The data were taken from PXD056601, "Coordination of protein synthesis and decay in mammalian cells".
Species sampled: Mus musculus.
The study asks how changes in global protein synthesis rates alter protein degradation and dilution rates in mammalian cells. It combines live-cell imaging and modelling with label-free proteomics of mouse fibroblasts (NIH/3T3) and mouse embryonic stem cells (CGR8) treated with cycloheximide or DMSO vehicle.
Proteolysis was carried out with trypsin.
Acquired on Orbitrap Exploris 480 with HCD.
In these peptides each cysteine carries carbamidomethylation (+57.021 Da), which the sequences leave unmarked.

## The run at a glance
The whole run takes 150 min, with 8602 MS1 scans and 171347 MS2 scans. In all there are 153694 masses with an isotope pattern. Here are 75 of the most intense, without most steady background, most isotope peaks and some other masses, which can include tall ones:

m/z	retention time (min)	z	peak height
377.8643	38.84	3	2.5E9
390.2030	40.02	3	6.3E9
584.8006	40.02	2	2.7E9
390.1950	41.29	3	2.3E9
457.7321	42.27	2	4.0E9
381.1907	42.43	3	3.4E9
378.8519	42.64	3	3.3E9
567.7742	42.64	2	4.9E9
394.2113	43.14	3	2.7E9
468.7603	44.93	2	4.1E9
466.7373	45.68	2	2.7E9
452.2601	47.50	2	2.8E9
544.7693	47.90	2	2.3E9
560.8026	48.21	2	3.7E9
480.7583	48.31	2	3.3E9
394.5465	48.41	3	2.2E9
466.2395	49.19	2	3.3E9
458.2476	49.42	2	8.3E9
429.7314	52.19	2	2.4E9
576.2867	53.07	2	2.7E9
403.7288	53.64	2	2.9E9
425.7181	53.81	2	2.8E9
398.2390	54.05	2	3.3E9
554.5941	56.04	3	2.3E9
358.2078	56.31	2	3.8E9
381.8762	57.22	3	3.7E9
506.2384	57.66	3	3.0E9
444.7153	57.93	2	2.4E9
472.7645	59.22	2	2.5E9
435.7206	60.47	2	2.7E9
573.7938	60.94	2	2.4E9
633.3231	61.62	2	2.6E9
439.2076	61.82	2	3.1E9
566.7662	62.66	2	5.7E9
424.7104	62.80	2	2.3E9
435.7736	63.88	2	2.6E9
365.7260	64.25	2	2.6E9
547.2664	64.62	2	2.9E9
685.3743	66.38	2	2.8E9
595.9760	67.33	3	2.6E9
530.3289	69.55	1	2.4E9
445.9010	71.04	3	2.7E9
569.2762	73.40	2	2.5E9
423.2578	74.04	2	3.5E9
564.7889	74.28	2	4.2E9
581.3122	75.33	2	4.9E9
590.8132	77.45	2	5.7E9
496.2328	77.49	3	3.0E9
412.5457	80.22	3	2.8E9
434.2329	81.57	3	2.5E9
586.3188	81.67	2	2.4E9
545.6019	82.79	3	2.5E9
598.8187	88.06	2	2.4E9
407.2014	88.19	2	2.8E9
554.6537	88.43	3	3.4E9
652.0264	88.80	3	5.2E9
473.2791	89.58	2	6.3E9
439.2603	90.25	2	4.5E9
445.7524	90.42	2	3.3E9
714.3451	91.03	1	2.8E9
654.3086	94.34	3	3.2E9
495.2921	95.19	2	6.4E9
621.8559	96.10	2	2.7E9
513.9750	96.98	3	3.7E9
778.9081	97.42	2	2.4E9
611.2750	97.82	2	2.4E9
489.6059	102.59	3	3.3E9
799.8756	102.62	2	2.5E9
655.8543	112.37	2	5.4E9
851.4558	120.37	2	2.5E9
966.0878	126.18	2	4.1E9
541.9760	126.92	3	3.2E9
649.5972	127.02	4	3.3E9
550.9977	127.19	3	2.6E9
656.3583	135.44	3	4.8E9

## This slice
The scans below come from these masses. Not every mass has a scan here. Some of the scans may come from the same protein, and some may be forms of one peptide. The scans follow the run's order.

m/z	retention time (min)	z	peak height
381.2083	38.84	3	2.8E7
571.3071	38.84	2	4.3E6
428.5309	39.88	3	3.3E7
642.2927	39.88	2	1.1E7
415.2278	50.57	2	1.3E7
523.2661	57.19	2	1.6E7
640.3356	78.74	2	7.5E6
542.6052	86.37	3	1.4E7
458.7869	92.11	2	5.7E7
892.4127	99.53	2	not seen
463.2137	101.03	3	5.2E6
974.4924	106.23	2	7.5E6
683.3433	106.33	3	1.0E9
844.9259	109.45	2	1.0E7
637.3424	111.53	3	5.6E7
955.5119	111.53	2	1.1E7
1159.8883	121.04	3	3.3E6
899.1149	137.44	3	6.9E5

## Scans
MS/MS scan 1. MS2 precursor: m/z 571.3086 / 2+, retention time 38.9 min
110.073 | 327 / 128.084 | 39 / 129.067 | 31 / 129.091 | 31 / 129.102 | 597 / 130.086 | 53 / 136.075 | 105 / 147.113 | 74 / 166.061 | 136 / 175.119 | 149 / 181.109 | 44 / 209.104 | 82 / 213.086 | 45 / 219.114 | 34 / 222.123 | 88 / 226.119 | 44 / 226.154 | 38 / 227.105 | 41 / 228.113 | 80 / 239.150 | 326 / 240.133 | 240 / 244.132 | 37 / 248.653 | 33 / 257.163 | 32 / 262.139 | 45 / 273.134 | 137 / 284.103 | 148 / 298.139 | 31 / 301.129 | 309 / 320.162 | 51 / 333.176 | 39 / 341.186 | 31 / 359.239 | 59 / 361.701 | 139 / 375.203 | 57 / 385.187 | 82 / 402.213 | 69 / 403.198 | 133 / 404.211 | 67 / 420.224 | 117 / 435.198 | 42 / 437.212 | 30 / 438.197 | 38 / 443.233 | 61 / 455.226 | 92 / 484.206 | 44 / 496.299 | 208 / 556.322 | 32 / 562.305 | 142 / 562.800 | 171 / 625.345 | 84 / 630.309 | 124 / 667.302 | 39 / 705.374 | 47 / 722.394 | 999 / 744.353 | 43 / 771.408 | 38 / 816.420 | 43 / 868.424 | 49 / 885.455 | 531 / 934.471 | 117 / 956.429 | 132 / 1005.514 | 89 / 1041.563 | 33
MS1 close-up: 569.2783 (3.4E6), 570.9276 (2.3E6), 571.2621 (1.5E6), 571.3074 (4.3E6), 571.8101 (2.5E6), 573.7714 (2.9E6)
Fragment matches: y1 +R (175.119), y3 +AI (359.239), y4 +H (496.299), y4(2+) (248.653), y5 +E (625.345), y6 +P (722.394), y6(2+) (361.701), y7 +Y (885.455), y7(2+) (443.233), b2 +QK (257.163), b3 +Y (420.224), y6-NH3 (705.374), y7-NH3 (868.424), b2-H2O (239.150), b2-NH3 (240.133), b3-H2O (402.213), b3-NH3 (403.198), precursor-H2O(2+) (562.305), precursor-NH3(2+) (562.800), internal HA-CO (181.109), internal HA (209.104), internal PEHA (435.198), imm. H (110.073), imm. Y (136.075)
Peptide candidates: {"QKYPEHAIR": 0.99}
From: DNA replication licensing factor MCM5 (Mcm5, P49718)
Further peaks fit a co-eluting peptide: YHPDKNPDNPEAADK, charge 3, m/z 570.93; its peaks: y1 (147.113), y2 (262.139), b2 (301.129), y3 (333.176), y4 (404.211), y6 (630.309), y7 (744.353), y9 (956.429)

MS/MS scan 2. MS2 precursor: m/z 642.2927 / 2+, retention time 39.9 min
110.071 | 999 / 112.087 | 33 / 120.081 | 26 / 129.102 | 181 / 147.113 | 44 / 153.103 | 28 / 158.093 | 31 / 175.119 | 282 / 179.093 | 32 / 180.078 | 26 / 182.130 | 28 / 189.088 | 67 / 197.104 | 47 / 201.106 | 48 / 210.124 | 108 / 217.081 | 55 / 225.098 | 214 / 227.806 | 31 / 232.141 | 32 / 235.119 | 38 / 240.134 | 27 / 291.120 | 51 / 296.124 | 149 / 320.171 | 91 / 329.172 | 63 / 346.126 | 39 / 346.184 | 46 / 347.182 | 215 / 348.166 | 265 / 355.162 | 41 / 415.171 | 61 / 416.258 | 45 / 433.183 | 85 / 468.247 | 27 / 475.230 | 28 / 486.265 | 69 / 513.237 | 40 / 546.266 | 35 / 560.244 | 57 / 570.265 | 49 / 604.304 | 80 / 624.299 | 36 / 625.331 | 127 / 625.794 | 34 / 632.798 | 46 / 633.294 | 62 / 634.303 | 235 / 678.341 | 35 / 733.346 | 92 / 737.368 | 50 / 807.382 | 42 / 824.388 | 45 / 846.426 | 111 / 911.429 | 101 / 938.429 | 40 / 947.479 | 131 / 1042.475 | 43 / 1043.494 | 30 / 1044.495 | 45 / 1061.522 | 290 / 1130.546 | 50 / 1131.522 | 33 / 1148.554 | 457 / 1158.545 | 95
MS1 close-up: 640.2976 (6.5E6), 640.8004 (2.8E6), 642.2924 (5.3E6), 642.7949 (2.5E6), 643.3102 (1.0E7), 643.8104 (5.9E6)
Fragment matches: y1 +R (175.119), y4 +PVD (486.265), y7 +GGH (737.368), y9 +SS (911.429), y10 +M (1042.475), y11(2+) +P (570.265), y1-NH3 (158.093), y8-NH3 (807.382), precursor-H2O(2+) (633.294), imm. H (110.071), imm. R-NH3 (112.087)
Peptide candidates: {"GSPMSSGGHPVDR": 0.99}
From: AP2 associated kinase 1 (Aak1, A0A571BEI2)

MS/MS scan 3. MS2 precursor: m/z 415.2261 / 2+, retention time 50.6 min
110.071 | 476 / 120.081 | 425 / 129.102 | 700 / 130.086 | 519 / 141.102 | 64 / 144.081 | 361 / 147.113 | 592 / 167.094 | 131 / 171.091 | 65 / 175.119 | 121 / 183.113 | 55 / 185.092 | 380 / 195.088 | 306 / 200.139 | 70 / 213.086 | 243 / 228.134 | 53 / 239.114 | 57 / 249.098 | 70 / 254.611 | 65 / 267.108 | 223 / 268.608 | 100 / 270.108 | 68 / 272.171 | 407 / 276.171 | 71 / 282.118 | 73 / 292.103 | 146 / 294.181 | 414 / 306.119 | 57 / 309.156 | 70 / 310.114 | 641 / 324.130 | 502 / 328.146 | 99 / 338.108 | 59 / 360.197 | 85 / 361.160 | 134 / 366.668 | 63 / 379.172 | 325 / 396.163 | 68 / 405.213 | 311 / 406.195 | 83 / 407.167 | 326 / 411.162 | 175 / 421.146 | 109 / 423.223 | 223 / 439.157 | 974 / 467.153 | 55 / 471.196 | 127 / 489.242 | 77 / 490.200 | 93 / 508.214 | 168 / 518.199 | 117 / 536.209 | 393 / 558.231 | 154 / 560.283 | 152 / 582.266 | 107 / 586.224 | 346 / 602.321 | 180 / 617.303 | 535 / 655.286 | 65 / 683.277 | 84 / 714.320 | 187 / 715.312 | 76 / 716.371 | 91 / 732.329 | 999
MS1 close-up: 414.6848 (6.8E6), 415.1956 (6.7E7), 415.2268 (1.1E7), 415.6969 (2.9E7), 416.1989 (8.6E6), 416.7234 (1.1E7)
Fragment matches: y1 +R (175.119), y3 +QG (360.197), y4 +E (489.242), y5 +L (602.321), y6 +N (716.371), b2 +LN (228.134), a2 (200.139)
Peptide candidates: {"LNLEQGR": 0.65, "none of these": 0.35}
From: Nucleolar protein 10 (Nol10, Q5RJG1), if the peptide is right

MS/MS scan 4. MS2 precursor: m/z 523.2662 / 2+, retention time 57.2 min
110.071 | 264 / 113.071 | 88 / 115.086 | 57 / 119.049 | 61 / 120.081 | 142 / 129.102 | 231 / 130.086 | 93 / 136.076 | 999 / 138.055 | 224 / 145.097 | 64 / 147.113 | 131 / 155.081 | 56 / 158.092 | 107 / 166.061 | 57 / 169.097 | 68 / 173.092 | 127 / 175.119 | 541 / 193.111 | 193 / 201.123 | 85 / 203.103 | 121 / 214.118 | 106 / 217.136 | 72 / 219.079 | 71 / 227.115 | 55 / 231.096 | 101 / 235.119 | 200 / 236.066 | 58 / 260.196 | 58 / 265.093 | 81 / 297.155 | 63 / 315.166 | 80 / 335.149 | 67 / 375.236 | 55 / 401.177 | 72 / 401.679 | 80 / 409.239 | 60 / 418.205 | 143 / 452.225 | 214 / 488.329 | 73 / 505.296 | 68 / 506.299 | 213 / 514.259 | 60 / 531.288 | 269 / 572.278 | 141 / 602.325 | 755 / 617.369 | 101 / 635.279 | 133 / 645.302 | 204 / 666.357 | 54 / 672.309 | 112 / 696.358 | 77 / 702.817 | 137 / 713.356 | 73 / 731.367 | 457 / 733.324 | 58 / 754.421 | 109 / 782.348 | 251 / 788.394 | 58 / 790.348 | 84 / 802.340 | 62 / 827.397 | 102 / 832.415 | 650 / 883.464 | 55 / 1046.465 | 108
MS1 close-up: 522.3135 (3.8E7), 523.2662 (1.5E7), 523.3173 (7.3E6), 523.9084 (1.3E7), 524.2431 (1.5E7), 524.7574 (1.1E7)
Fragment matches: y1 +R (175.119), y3 +NE (418.205), y4 +L (531.288), y5 +A (602.325), y6 +E (731.367), y7 +T (832.415), b3 +GGV (214.118), b4 +T (315.166), y1-NH3 (158.092), y3-NH3 (401.177), y6-H2O (713.356), b4-H2O (297.155), precursor-H2O(2+) (514.259)
Peptide candidates: {"GGVTEALNER": 0.99}
From: Serine/threonine-protein kinase RIO3 (Riok3, Q9DBU3)
Further peaks fit a co-eluting peptide: YDSRPGGYGYGYGR, charge 3, m/z 523.23; its peaks: y4 (452.225), y6 (672.309), b7 (733.324), y10 (1046.465)

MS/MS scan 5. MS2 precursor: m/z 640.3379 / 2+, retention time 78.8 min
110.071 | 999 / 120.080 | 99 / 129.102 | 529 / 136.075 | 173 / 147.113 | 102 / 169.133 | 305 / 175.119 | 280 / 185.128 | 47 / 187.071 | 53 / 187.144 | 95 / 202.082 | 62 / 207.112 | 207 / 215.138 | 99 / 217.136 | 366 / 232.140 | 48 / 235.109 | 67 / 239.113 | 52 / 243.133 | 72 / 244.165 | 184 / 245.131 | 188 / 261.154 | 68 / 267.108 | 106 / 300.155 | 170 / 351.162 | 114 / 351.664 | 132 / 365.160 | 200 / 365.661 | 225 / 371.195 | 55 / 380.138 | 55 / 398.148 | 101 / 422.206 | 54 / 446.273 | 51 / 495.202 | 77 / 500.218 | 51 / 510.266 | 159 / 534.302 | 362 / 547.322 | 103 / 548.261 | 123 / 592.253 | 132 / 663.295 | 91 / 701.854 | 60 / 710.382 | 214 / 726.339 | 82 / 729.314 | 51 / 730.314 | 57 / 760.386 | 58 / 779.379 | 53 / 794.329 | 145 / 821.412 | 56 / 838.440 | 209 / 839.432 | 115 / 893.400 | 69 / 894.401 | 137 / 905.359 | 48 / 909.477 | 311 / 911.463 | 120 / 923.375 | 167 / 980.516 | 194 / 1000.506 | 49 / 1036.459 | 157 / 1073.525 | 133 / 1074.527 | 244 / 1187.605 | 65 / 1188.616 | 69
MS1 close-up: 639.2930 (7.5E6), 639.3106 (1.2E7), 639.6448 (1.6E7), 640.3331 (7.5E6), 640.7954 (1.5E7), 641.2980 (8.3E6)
Fragment matches: y1 +R (175.119), y2 +G (232.140), y4 +TI (446.273), y5 +T (547.322), y6 +Y (710.382), y7 +Q (838.440), y8 +A (909.477), y9 +A (980.516), b2 +AD (187.071), b3 +L (300.155), b4 +A (371.195), y7-NH3 (821.412), imm. Y (136.075)
Peptide candidates: {"ADLAAQYTTIGR": 0.99}
From: Heparan N-sulfatase (Sgsh, Q9EQ08)
Further peaks fit a co-eluting peptide: HEMPPHIYAITDTAYR, charge 3, m/z 638.97; its peaks: b2 (267.108), b3 (398.148), b4 (495.202), y4 (510.266), b5 (592.253), y6 (726.339), b6 (729.314), y9 (1073.525)

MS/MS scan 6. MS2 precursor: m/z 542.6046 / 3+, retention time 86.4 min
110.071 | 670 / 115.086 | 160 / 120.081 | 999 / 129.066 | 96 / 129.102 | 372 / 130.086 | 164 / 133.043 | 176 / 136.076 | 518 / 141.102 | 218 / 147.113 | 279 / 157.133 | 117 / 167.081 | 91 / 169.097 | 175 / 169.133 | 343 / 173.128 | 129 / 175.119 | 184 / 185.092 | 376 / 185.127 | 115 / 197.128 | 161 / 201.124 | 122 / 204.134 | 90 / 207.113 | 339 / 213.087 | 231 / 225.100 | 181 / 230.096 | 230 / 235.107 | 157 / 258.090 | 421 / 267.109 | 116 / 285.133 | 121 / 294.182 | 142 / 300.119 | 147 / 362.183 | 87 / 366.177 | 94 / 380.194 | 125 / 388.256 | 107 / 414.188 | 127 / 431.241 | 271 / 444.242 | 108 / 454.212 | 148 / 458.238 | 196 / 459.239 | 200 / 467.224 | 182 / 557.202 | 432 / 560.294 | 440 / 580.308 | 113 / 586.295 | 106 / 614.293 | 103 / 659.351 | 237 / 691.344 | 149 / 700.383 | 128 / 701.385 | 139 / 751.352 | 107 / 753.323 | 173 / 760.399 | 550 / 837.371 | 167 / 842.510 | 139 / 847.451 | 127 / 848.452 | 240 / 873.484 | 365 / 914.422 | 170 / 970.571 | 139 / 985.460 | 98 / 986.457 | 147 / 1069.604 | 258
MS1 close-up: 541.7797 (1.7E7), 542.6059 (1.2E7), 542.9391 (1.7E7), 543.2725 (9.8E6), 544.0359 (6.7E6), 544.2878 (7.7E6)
Fragment matches: y1 +K (147.113), y2 +F (294.182), y3 +H (431.241), y5 +VE (659.351), y6 +T (760.399), y7 +I (873.484), y9 +PV (1069.604), b2 +DP (213.087), b3 +S (300.119), b5 +PC (557.202), b7 +PV (753.323), y1-H2O (129.102), y1-NH3 (130.086), a2 (185.092), internal VEH (366.177), internal PCPV (454.212), internal TVEH (467.224), imm. H (110.071), imm. F (120.081), imm. C(cam) (133.043)
Peptide candidates: {"DPSPCPVITVEHFK": 0.99}
From: AP2 associated kinase 1 (Aak1, A0A571BEI2)

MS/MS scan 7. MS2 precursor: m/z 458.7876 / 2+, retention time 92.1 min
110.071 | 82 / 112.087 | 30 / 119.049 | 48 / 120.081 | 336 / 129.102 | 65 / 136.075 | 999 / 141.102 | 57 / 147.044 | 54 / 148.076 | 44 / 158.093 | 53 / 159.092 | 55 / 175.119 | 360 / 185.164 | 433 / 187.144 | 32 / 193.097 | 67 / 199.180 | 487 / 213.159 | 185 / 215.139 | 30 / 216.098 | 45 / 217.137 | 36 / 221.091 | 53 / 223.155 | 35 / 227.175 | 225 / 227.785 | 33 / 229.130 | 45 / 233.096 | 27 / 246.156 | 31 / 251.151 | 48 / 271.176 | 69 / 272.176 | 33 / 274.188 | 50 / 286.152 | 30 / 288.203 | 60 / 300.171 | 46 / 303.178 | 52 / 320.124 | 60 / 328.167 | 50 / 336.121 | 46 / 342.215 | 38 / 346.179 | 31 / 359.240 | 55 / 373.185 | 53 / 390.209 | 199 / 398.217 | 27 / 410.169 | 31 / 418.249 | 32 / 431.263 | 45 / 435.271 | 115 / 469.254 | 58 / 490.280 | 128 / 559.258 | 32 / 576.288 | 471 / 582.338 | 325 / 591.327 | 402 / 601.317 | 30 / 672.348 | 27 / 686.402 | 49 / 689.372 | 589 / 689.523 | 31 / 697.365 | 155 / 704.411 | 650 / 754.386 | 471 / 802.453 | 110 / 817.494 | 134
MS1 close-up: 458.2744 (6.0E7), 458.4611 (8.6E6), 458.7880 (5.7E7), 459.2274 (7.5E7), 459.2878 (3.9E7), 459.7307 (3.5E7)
Fragment matches: y1 +R (175.119), y2 +A (246.156), y3 +I (359.240), y4 +M (490.280), y5 +T (591.327), y6 +L (704.411), y7 +L (817.494), b2 +VL (213.159), y1-NH3 (158.093), y2-NH3 (229.130), y3-NH3 (342.215), y6-H2O (686.402), a2 (185.164), internal LTM-H2O (328.167), internal LTM (346.179), imm. R-NH3 (112.087)
Peptide candidates: {"VLLTMIAR": 0.99}
From: Vesicle-trafficking protein SEC22b (Sec22b, O08547)
Further peaks fit a co-eluting peptide: YGDFFIR, charge 2, m/z 459.23; its peaks: b2 (221.091), y2 (288.203), b3 (336.121), y3 (435.271), y4 (582.338), y5 (697.365), y6 (754.386)

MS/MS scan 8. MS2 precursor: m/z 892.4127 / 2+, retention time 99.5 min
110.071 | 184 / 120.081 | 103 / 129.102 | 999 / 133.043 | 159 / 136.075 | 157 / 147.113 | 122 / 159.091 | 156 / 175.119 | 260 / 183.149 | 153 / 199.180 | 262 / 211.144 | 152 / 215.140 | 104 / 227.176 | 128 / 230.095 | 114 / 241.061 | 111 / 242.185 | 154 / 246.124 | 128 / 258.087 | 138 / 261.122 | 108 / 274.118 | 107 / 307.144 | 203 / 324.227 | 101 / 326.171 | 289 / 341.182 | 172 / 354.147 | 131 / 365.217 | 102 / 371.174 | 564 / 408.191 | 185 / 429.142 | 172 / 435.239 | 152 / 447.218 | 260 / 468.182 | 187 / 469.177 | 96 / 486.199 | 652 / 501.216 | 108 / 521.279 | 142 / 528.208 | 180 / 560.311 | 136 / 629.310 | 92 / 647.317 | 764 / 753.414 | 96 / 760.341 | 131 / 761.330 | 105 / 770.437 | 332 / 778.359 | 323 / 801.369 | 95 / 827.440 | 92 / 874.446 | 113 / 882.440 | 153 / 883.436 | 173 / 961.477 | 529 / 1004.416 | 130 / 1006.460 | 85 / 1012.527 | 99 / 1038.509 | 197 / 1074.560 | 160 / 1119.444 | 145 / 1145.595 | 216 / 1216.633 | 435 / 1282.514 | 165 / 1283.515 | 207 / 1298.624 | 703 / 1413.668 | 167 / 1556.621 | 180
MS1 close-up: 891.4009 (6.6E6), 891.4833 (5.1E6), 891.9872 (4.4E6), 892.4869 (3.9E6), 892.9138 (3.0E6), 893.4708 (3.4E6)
Fragment matches: y1 +K (147.113), y2 +C (307.144), y3 +K (435.239), y5 +PD (647.317), y6 +M (778.359), y8 +FI (1038.509), y10 +PY (1298.624), y11 +D (1413.668), b2 +CP (258.087), b3 +L (371.174), b4 +D (486.199), b8 (1006.460), y1-H2O (129.102), y5-H2O (629.310), y6-H2O (760.341), y6-NH3 (761.330), a1 (133.043), a2 (230.095), internal PLD (326.171), internal PDK (341.182), internal PYF (408.191), internal PYFI (521.279), imm. F (120.081), imm. Y (136.075)
Peptide candidates: {"CPLDPYFIMPDKCK": 0.99}
From: DNA replication licensing factor MCM5 (Mcm5, P49718)

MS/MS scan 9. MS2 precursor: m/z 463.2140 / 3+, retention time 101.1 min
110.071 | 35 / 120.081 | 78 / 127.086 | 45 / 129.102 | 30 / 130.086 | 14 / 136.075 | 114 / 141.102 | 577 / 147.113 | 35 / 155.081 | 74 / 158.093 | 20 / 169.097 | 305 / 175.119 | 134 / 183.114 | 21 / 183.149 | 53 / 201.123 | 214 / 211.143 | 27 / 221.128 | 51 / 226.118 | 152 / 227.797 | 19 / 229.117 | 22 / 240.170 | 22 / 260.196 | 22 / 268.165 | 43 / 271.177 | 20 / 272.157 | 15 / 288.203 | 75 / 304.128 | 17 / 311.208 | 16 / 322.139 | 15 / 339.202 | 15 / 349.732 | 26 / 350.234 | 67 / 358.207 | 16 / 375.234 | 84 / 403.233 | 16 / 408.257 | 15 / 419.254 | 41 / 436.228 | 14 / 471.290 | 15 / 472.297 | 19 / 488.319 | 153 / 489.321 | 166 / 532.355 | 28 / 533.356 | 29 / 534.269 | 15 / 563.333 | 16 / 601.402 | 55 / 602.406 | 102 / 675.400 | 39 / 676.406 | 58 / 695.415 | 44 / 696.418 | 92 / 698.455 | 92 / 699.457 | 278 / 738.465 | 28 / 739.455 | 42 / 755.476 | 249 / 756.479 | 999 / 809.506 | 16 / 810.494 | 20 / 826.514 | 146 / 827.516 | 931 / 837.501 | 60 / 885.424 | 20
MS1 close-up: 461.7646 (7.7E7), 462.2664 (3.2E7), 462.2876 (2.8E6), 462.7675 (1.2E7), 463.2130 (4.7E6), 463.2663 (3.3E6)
Fragment matches: y1 +R (175.119), y2 +I (288.203), y3 +D (403.233), y4 +M (534.269), y7 +GFF (885.424), y1-NH3 (158.093), y2-NH3 (271.177), imm. H (110.071), imm. F (120.081), imm. Y (136.075)
Peptide candidates: {"AYMHGFFMDIR": 0.90}
From: Nucleolar protein 10 (Nol10, Q5RJG1)

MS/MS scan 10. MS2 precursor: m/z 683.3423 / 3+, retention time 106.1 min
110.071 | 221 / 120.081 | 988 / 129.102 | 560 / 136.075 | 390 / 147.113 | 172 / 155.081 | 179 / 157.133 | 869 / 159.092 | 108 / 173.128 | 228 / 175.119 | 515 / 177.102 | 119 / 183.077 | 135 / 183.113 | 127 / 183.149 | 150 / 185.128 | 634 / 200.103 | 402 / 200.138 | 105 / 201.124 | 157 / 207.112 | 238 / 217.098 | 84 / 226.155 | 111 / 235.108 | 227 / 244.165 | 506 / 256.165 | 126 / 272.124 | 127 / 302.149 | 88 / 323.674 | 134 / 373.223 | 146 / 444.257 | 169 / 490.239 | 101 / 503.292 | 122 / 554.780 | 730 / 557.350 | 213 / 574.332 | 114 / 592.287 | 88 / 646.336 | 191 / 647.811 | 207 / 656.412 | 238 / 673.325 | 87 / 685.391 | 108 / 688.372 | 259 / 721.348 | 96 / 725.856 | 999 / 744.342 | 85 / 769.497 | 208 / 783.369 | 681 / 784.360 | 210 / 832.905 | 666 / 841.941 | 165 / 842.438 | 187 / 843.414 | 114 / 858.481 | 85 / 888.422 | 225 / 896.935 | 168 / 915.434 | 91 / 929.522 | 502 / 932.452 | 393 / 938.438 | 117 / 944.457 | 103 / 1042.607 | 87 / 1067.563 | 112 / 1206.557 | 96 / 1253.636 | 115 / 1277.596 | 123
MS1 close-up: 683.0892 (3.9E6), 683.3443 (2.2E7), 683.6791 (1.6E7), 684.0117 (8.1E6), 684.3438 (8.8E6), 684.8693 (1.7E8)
Fragment matches: y1 +R (175.119), y3 +WE (490.239), y4 +R (646.336), y4(2+) (323.674), y8(2+) (554.780), y10(2+) +AD (647.811), y12(2+) +GV (725.856), y13(2+) +D (783.369), y14(2+) +V (832.905), y15(2+) +Q (896.935), y16(2+) +A (932.452), b2 +AL (185.128), b3 +A (256.165), y5-NH3 (744.342), y6-NH3 (843.414), y7-NH3 (944.457), y9-NH3 (1206.557), y10-NH3 (1277.596), y15-NH3(2+) (888.422), a2 (157.133), internal TV-CO (173.128), internal TV-H2O (183.113), internal AQ (200.103), internal TV (201.124), internal VDG (272.124), imm. F (120.081), imm. W (159.092)
Peptide candidates: {"ALAQVDGVADFTVDRWER": 0.99}
From: Oxygen-dependent coproporphyrinogen-III oxidase, mitochondrial (Cpox, P36552)

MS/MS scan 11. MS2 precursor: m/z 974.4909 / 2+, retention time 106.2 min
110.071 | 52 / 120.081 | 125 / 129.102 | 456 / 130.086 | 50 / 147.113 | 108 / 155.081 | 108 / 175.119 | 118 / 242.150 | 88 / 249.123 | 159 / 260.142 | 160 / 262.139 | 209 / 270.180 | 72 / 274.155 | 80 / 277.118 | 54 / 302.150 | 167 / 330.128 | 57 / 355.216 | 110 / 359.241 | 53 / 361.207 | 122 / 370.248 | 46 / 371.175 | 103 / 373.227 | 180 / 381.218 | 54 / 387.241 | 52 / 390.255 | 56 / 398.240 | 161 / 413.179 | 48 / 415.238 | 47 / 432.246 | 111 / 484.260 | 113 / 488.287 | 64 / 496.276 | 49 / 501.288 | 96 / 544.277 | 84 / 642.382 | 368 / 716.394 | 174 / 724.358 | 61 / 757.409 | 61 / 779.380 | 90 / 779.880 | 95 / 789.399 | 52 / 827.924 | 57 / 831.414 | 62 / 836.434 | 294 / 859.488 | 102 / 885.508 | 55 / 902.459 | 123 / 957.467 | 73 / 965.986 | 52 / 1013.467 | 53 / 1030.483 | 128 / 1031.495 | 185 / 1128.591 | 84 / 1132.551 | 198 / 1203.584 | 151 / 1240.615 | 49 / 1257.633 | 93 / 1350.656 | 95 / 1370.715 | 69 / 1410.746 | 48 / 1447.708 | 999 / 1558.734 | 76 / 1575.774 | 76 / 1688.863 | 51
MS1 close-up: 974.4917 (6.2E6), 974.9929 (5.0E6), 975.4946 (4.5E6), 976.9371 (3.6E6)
Fragment matches: y1 +R (175.119), y3 +AL (359.241), y4 +E (488.287), y6 +VE (716.394), y7 +D (831.414), y8 +A (902.459), y9 +E (1031.495), y10 +T (1132.551), y11 +A (1203.584), y12 +F (1350.656), y13 +P (1447.708), y13(2+) (724.358), y14 +Q (1575.774), y15 +L (1688.863), b2 +MK (260.142), b3 +L (373.227), b4 +Q (501.288), y14-NH3 (1558.734), y14-H2O(2+) (779.380), y14-NH3(2+) (779.880), b3-H2O (355.216), b4-NH3 (484.260), precursor-NH3(2+) (965.986), internal LQ (242.150), internal EEA (330.128), internal KLQ (370.248), imm. F (120.081)
Peptide candidates: {"MKLQPFATEADVEEALR": 0.99}
From: DNA replication licensing factor MCM5 (Mcm5, P49718)

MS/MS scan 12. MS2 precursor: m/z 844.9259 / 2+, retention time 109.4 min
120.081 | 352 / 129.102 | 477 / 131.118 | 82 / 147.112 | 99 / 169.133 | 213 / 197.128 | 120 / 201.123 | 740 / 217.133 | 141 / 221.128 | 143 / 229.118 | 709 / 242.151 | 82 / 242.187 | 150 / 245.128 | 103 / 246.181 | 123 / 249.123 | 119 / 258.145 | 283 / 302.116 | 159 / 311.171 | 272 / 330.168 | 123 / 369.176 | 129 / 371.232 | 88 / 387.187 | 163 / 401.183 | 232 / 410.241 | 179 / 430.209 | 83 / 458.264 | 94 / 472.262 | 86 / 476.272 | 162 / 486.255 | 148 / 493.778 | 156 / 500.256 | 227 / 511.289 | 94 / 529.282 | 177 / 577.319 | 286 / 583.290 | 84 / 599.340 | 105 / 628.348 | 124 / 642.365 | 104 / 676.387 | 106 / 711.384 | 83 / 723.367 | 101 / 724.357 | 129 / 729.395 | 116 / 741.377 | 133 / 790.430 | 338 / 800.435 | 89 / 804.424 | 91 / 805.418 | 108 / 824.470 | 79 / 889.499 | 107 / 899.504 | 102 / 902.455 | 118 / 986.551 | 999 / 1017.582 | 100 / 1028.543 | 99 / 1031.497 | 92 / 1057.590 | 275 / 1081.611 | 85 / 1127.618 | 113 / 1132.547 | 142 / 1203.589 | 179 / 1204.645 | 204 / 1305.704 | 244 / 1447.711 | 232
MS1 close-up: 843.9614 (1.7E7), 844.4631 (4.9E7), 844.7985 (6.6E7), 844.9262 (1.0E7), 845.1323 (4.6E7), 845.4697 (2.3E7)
Relative to scan 11, the neutral mass is about 259.13 Da lighter. Recurring here: scan 11's y8, y9, y10, y11, y13 and y13(2+). Moved by the same mass: scan 11's b4 to 242.151 (b2 here).
Fragment matches: y8 (902.455), y9 +E (1031.497), y10 +T (1132.547), y11 +A (1203.589), y13 +PF (1447.711), y13(2+) (724.357), b2 +LQ (242.151), imm. F (120.081)
Peptide candidates: {"LQPFATEADVEEALR": 0.90}
From: DNA replication licensing factor MCM5 (Mcm5, P49718)
Further peaks fit a co-eluting peptide: VETGVLKPGM[Oxidation]VVTFAPVNVTTEVK, charge 3, m/z 844.46; its peaks: y1 (147.112), b2 (229.118), y2 (246.181), b3 (330.168), b4 (387.187), y4 (476.272), b5 (486.255), y5 (577.319), b6 (599.340), y6 (676.387), y7 (790.430), y8 (889.499), y9 (986.551), b10 (1028.543), y10 (1057.590), b11 (1127.618), y12 (1305.704)

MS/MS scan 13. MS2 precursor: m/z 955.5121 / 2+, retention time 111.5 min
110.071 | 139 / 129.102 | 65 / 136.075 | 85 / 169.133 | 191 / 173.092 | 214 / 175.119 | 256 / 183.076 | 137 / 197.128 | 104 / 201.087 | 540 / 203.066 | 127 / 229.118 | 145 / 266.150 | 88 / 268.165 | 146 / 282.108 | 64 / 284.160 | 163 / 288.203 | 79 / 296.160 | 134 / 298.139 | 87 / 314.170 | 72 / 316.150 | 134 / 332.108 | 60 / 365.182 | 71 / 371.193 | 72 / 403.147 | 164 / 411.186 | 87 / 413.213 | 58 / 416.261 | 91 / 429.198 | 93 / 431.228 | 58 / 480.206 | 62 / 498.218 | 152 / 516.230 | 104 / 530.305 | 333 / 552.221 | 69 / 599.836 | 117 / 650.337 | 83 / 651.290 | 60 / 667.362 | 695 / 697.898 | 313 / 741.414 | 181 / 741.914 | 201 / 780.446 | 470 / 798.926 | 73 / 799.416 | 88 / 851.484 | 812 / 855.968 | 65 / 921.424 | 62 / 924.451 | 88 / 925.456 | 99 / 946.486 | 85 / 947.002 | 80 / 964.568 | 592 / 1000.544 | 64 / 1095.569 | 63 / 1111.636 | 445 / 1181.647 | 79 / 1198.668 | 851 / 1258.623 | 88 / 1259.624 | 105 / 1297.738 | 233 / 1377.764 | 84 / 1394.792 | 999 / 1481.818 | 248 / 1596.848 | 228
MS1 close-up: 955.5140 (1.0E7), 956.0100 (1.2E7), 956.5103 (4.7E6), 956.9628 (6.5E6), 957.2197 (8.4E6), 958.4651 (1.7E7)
Fragment matches: y1 +R (175.119), y2 +I (288.203), y3 +Q (416.261), y4 +N (530.305), y5 +H (667.362), y6 +L (780.446), y7 +A (851.484), y8 +L (964.568), y9 +F (1111.636), y10 +S (1198.668), y10(2+) (599.836), y11 +V (1297.738), y12 +P (1394.792), y12(2+) (697.898), y13 +S (1481.818), y13(2+) (741.414), y14 +D (1596.848), y14(2+) (798.926), b2 +EA (201.087), b3 +I (314.170), b4 +D (429.198), b5 +S (516.230), y5-NH3 (650.337), y10-NH3 (1181.647), y12-NH3 (1377.764), b2-H2O (183.076), b3-H2O (296.160), b4-H2O (411.186), b5-H2O (498.218), a2 (173.092), precursor-NH3(2+) (947.002), internal PV-CO (169.133), internal PV (197.128), internal DS (203.066), internal ID (229.118), internal SPV-H2O (266.150), internal SPV (284.160), internal IDS-H2O (298.139), internal IDS (316.150), internal SPVS (371.193), internal PVSF (431.228), imm. H (110.071), y13(2+)+i (741.914)
Peptide candidates: {"EAIDSPVSFLALHNQIR": 0.99}
From: Regulator of nonsense transcripts 1 (Upf1, Q9EPU0)

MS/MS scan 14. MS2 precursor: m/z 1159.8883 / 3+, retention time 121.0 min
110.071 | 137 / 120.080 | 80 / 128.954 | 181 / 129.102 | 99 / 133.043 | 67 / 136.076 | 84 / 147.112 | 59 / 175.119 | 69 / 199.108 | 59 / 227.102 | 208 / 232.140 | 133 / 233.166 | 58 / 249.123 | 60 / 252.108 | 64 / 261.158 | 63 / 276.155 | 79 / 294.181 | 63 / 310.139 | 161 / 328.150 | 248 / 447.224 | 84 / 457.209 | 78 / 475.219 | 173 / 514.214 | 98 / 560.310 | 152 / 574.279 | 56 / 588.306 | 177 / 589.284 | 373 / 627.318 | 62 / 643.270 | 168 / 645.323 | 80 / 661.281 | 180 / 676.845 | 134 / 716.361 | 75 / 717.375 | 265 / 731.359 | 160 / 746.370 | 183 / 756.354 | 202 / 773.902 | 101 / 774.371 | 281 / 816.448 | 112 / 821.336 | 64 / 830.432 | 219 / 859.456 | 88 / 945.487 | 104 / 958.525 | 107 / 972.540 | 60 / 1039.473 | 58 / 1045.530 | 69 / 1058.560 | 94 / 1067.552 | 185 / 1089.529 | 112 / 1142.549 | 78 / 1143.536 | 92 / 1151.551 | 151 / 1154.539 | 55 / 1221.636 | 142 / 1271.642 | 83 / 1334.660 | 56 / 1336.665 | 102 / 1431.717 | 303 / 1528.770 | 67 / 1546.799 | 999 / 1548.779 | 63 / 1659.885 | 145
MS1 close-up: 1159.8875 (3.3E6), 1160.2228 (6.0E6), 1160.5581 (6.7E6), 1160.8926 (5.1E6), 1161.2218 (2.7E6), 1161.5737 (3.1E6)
Fragment matches: y1 +K (147.112), y5 (574.279), y6 +A (645.323), y7 +T (746.370), y8 +L (859.456), y9 +L (972.540), y13 (1334.660), y14 +P (1431.717), y14(2+) (716.361), b2 +IF (261.158), b13(2+) (756.354), y1-H2O (129.102), y6-H2O (627.318), y20-H2O(2+) (1089.529), b10-H2O (1151.551), a2 (233.166), imm. H (110.071), imm. F (120.080), imm. C(cam) (133.043), imm. Y (136.076)
Peptide candidates: {"IFTSLEPEHDLNDVCLYPSSGMLLTANESPK": 0.90}
From: Nucleolar protein 10 (Nol10, Q5RJG1)

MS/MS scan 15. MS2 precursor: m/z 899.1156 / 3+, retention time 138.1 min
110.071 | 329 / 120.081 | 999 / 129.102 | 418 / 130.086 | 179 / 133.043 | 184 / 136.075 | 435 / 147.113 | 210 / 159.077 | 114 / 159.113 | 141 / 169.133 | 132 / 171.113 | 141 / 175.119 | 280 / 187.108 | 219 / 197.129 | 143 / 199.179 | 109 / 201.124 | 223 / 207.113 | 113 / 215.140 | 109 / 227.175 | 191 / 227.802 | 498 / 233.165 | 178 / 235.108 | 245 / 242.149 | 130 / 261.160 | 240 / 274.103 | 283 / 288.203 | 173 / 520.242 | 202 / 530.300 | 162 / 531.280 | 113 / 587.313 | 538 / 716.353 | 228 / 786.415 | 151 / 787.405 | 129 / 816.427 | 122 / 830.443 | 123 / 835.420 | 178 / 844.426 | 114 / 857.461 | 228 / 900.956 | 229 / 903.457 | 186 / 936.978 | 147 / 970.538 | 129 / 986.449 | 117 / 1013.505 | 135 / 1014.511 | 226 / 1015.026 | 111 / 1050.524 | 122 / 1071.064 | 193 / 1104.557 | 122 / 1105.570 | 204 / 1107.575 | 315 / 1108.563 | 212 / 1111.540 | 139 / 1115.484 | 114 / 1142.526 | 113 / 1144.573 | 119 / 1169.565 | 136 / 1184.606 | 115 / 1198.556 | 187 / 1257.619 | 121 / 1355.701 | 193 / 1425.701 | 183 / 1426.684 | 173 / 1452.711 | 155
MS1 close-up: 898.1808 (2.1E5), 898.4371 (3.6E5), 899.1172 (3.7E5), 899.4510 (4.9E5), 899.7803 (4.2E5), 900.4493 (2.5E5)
Fragment matches: none made
Peptide candidates: unassigned

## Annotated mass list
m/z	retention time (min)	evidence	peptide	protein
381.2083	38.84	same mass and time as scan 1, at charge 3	QKYPEHAIR	Mcm5
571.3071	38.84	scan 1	QKYPEHAIR	Mcm5
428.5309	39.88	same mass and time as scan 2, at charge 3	GSPMSSGGHPVDR	Aak1
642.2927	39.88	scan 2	GSPMSSGGHPVDR	Aak1
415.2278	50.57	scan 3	LNLEQGR (uncertain)	Nol10, if the peptide is right
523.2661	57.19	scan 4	GGVTEALNER	Riok3
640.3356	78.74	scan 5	ADLAAQYTTIGR	Sgsh
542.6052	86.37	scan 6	DPSPCPVITVEHFK	Aak1
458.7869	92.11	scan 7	VLLTMIAR	Sec22b
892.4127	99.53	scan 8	CPLDPYFIMPDKCK	Mcm5
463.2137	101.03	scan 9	AYMHGFFMDIR	Nol10
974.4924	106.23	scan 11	MKLQPFATEADVEEALR	Mcm5
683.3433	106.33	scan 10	ALAQVDGVADFTVDRWER	Cpox
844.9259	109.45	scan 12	LQPFATEADVEEALR	Mcm5
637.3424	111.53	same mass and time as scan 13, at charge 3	EAIDSPVSFLALHNQIR	Upf1
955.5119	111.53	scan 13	EAIDSPVSFLALHNQIR	Upf1
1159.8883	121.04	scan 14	IFTSLEPEHDLNDVCLYPSSGMLLTANESPK	Nol10
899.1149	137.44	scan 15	unlabelled	-

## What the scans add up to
- Scans 1, 8, 11 and 12: 4 peptides of DNA replication licensing factor MCM5 (Mcm5, P49718). These scans cover residues 207-220, 626-642 and 701-709 of its 734 residues.
- Scans 2 and 6: 2 peptides of AP2 associated kinase 1 (Aak1, A0A571BEI2). These scans cover residues 141-154 and 403-415 of its 510 residues.
- Scans 9 and 14: 2 peptides of Nucleolar protein 10 (Nol10, Q5RJG1). These scans cover residues 305-335 and 397-407 of its 687 residues. Scan 3 may belong here too.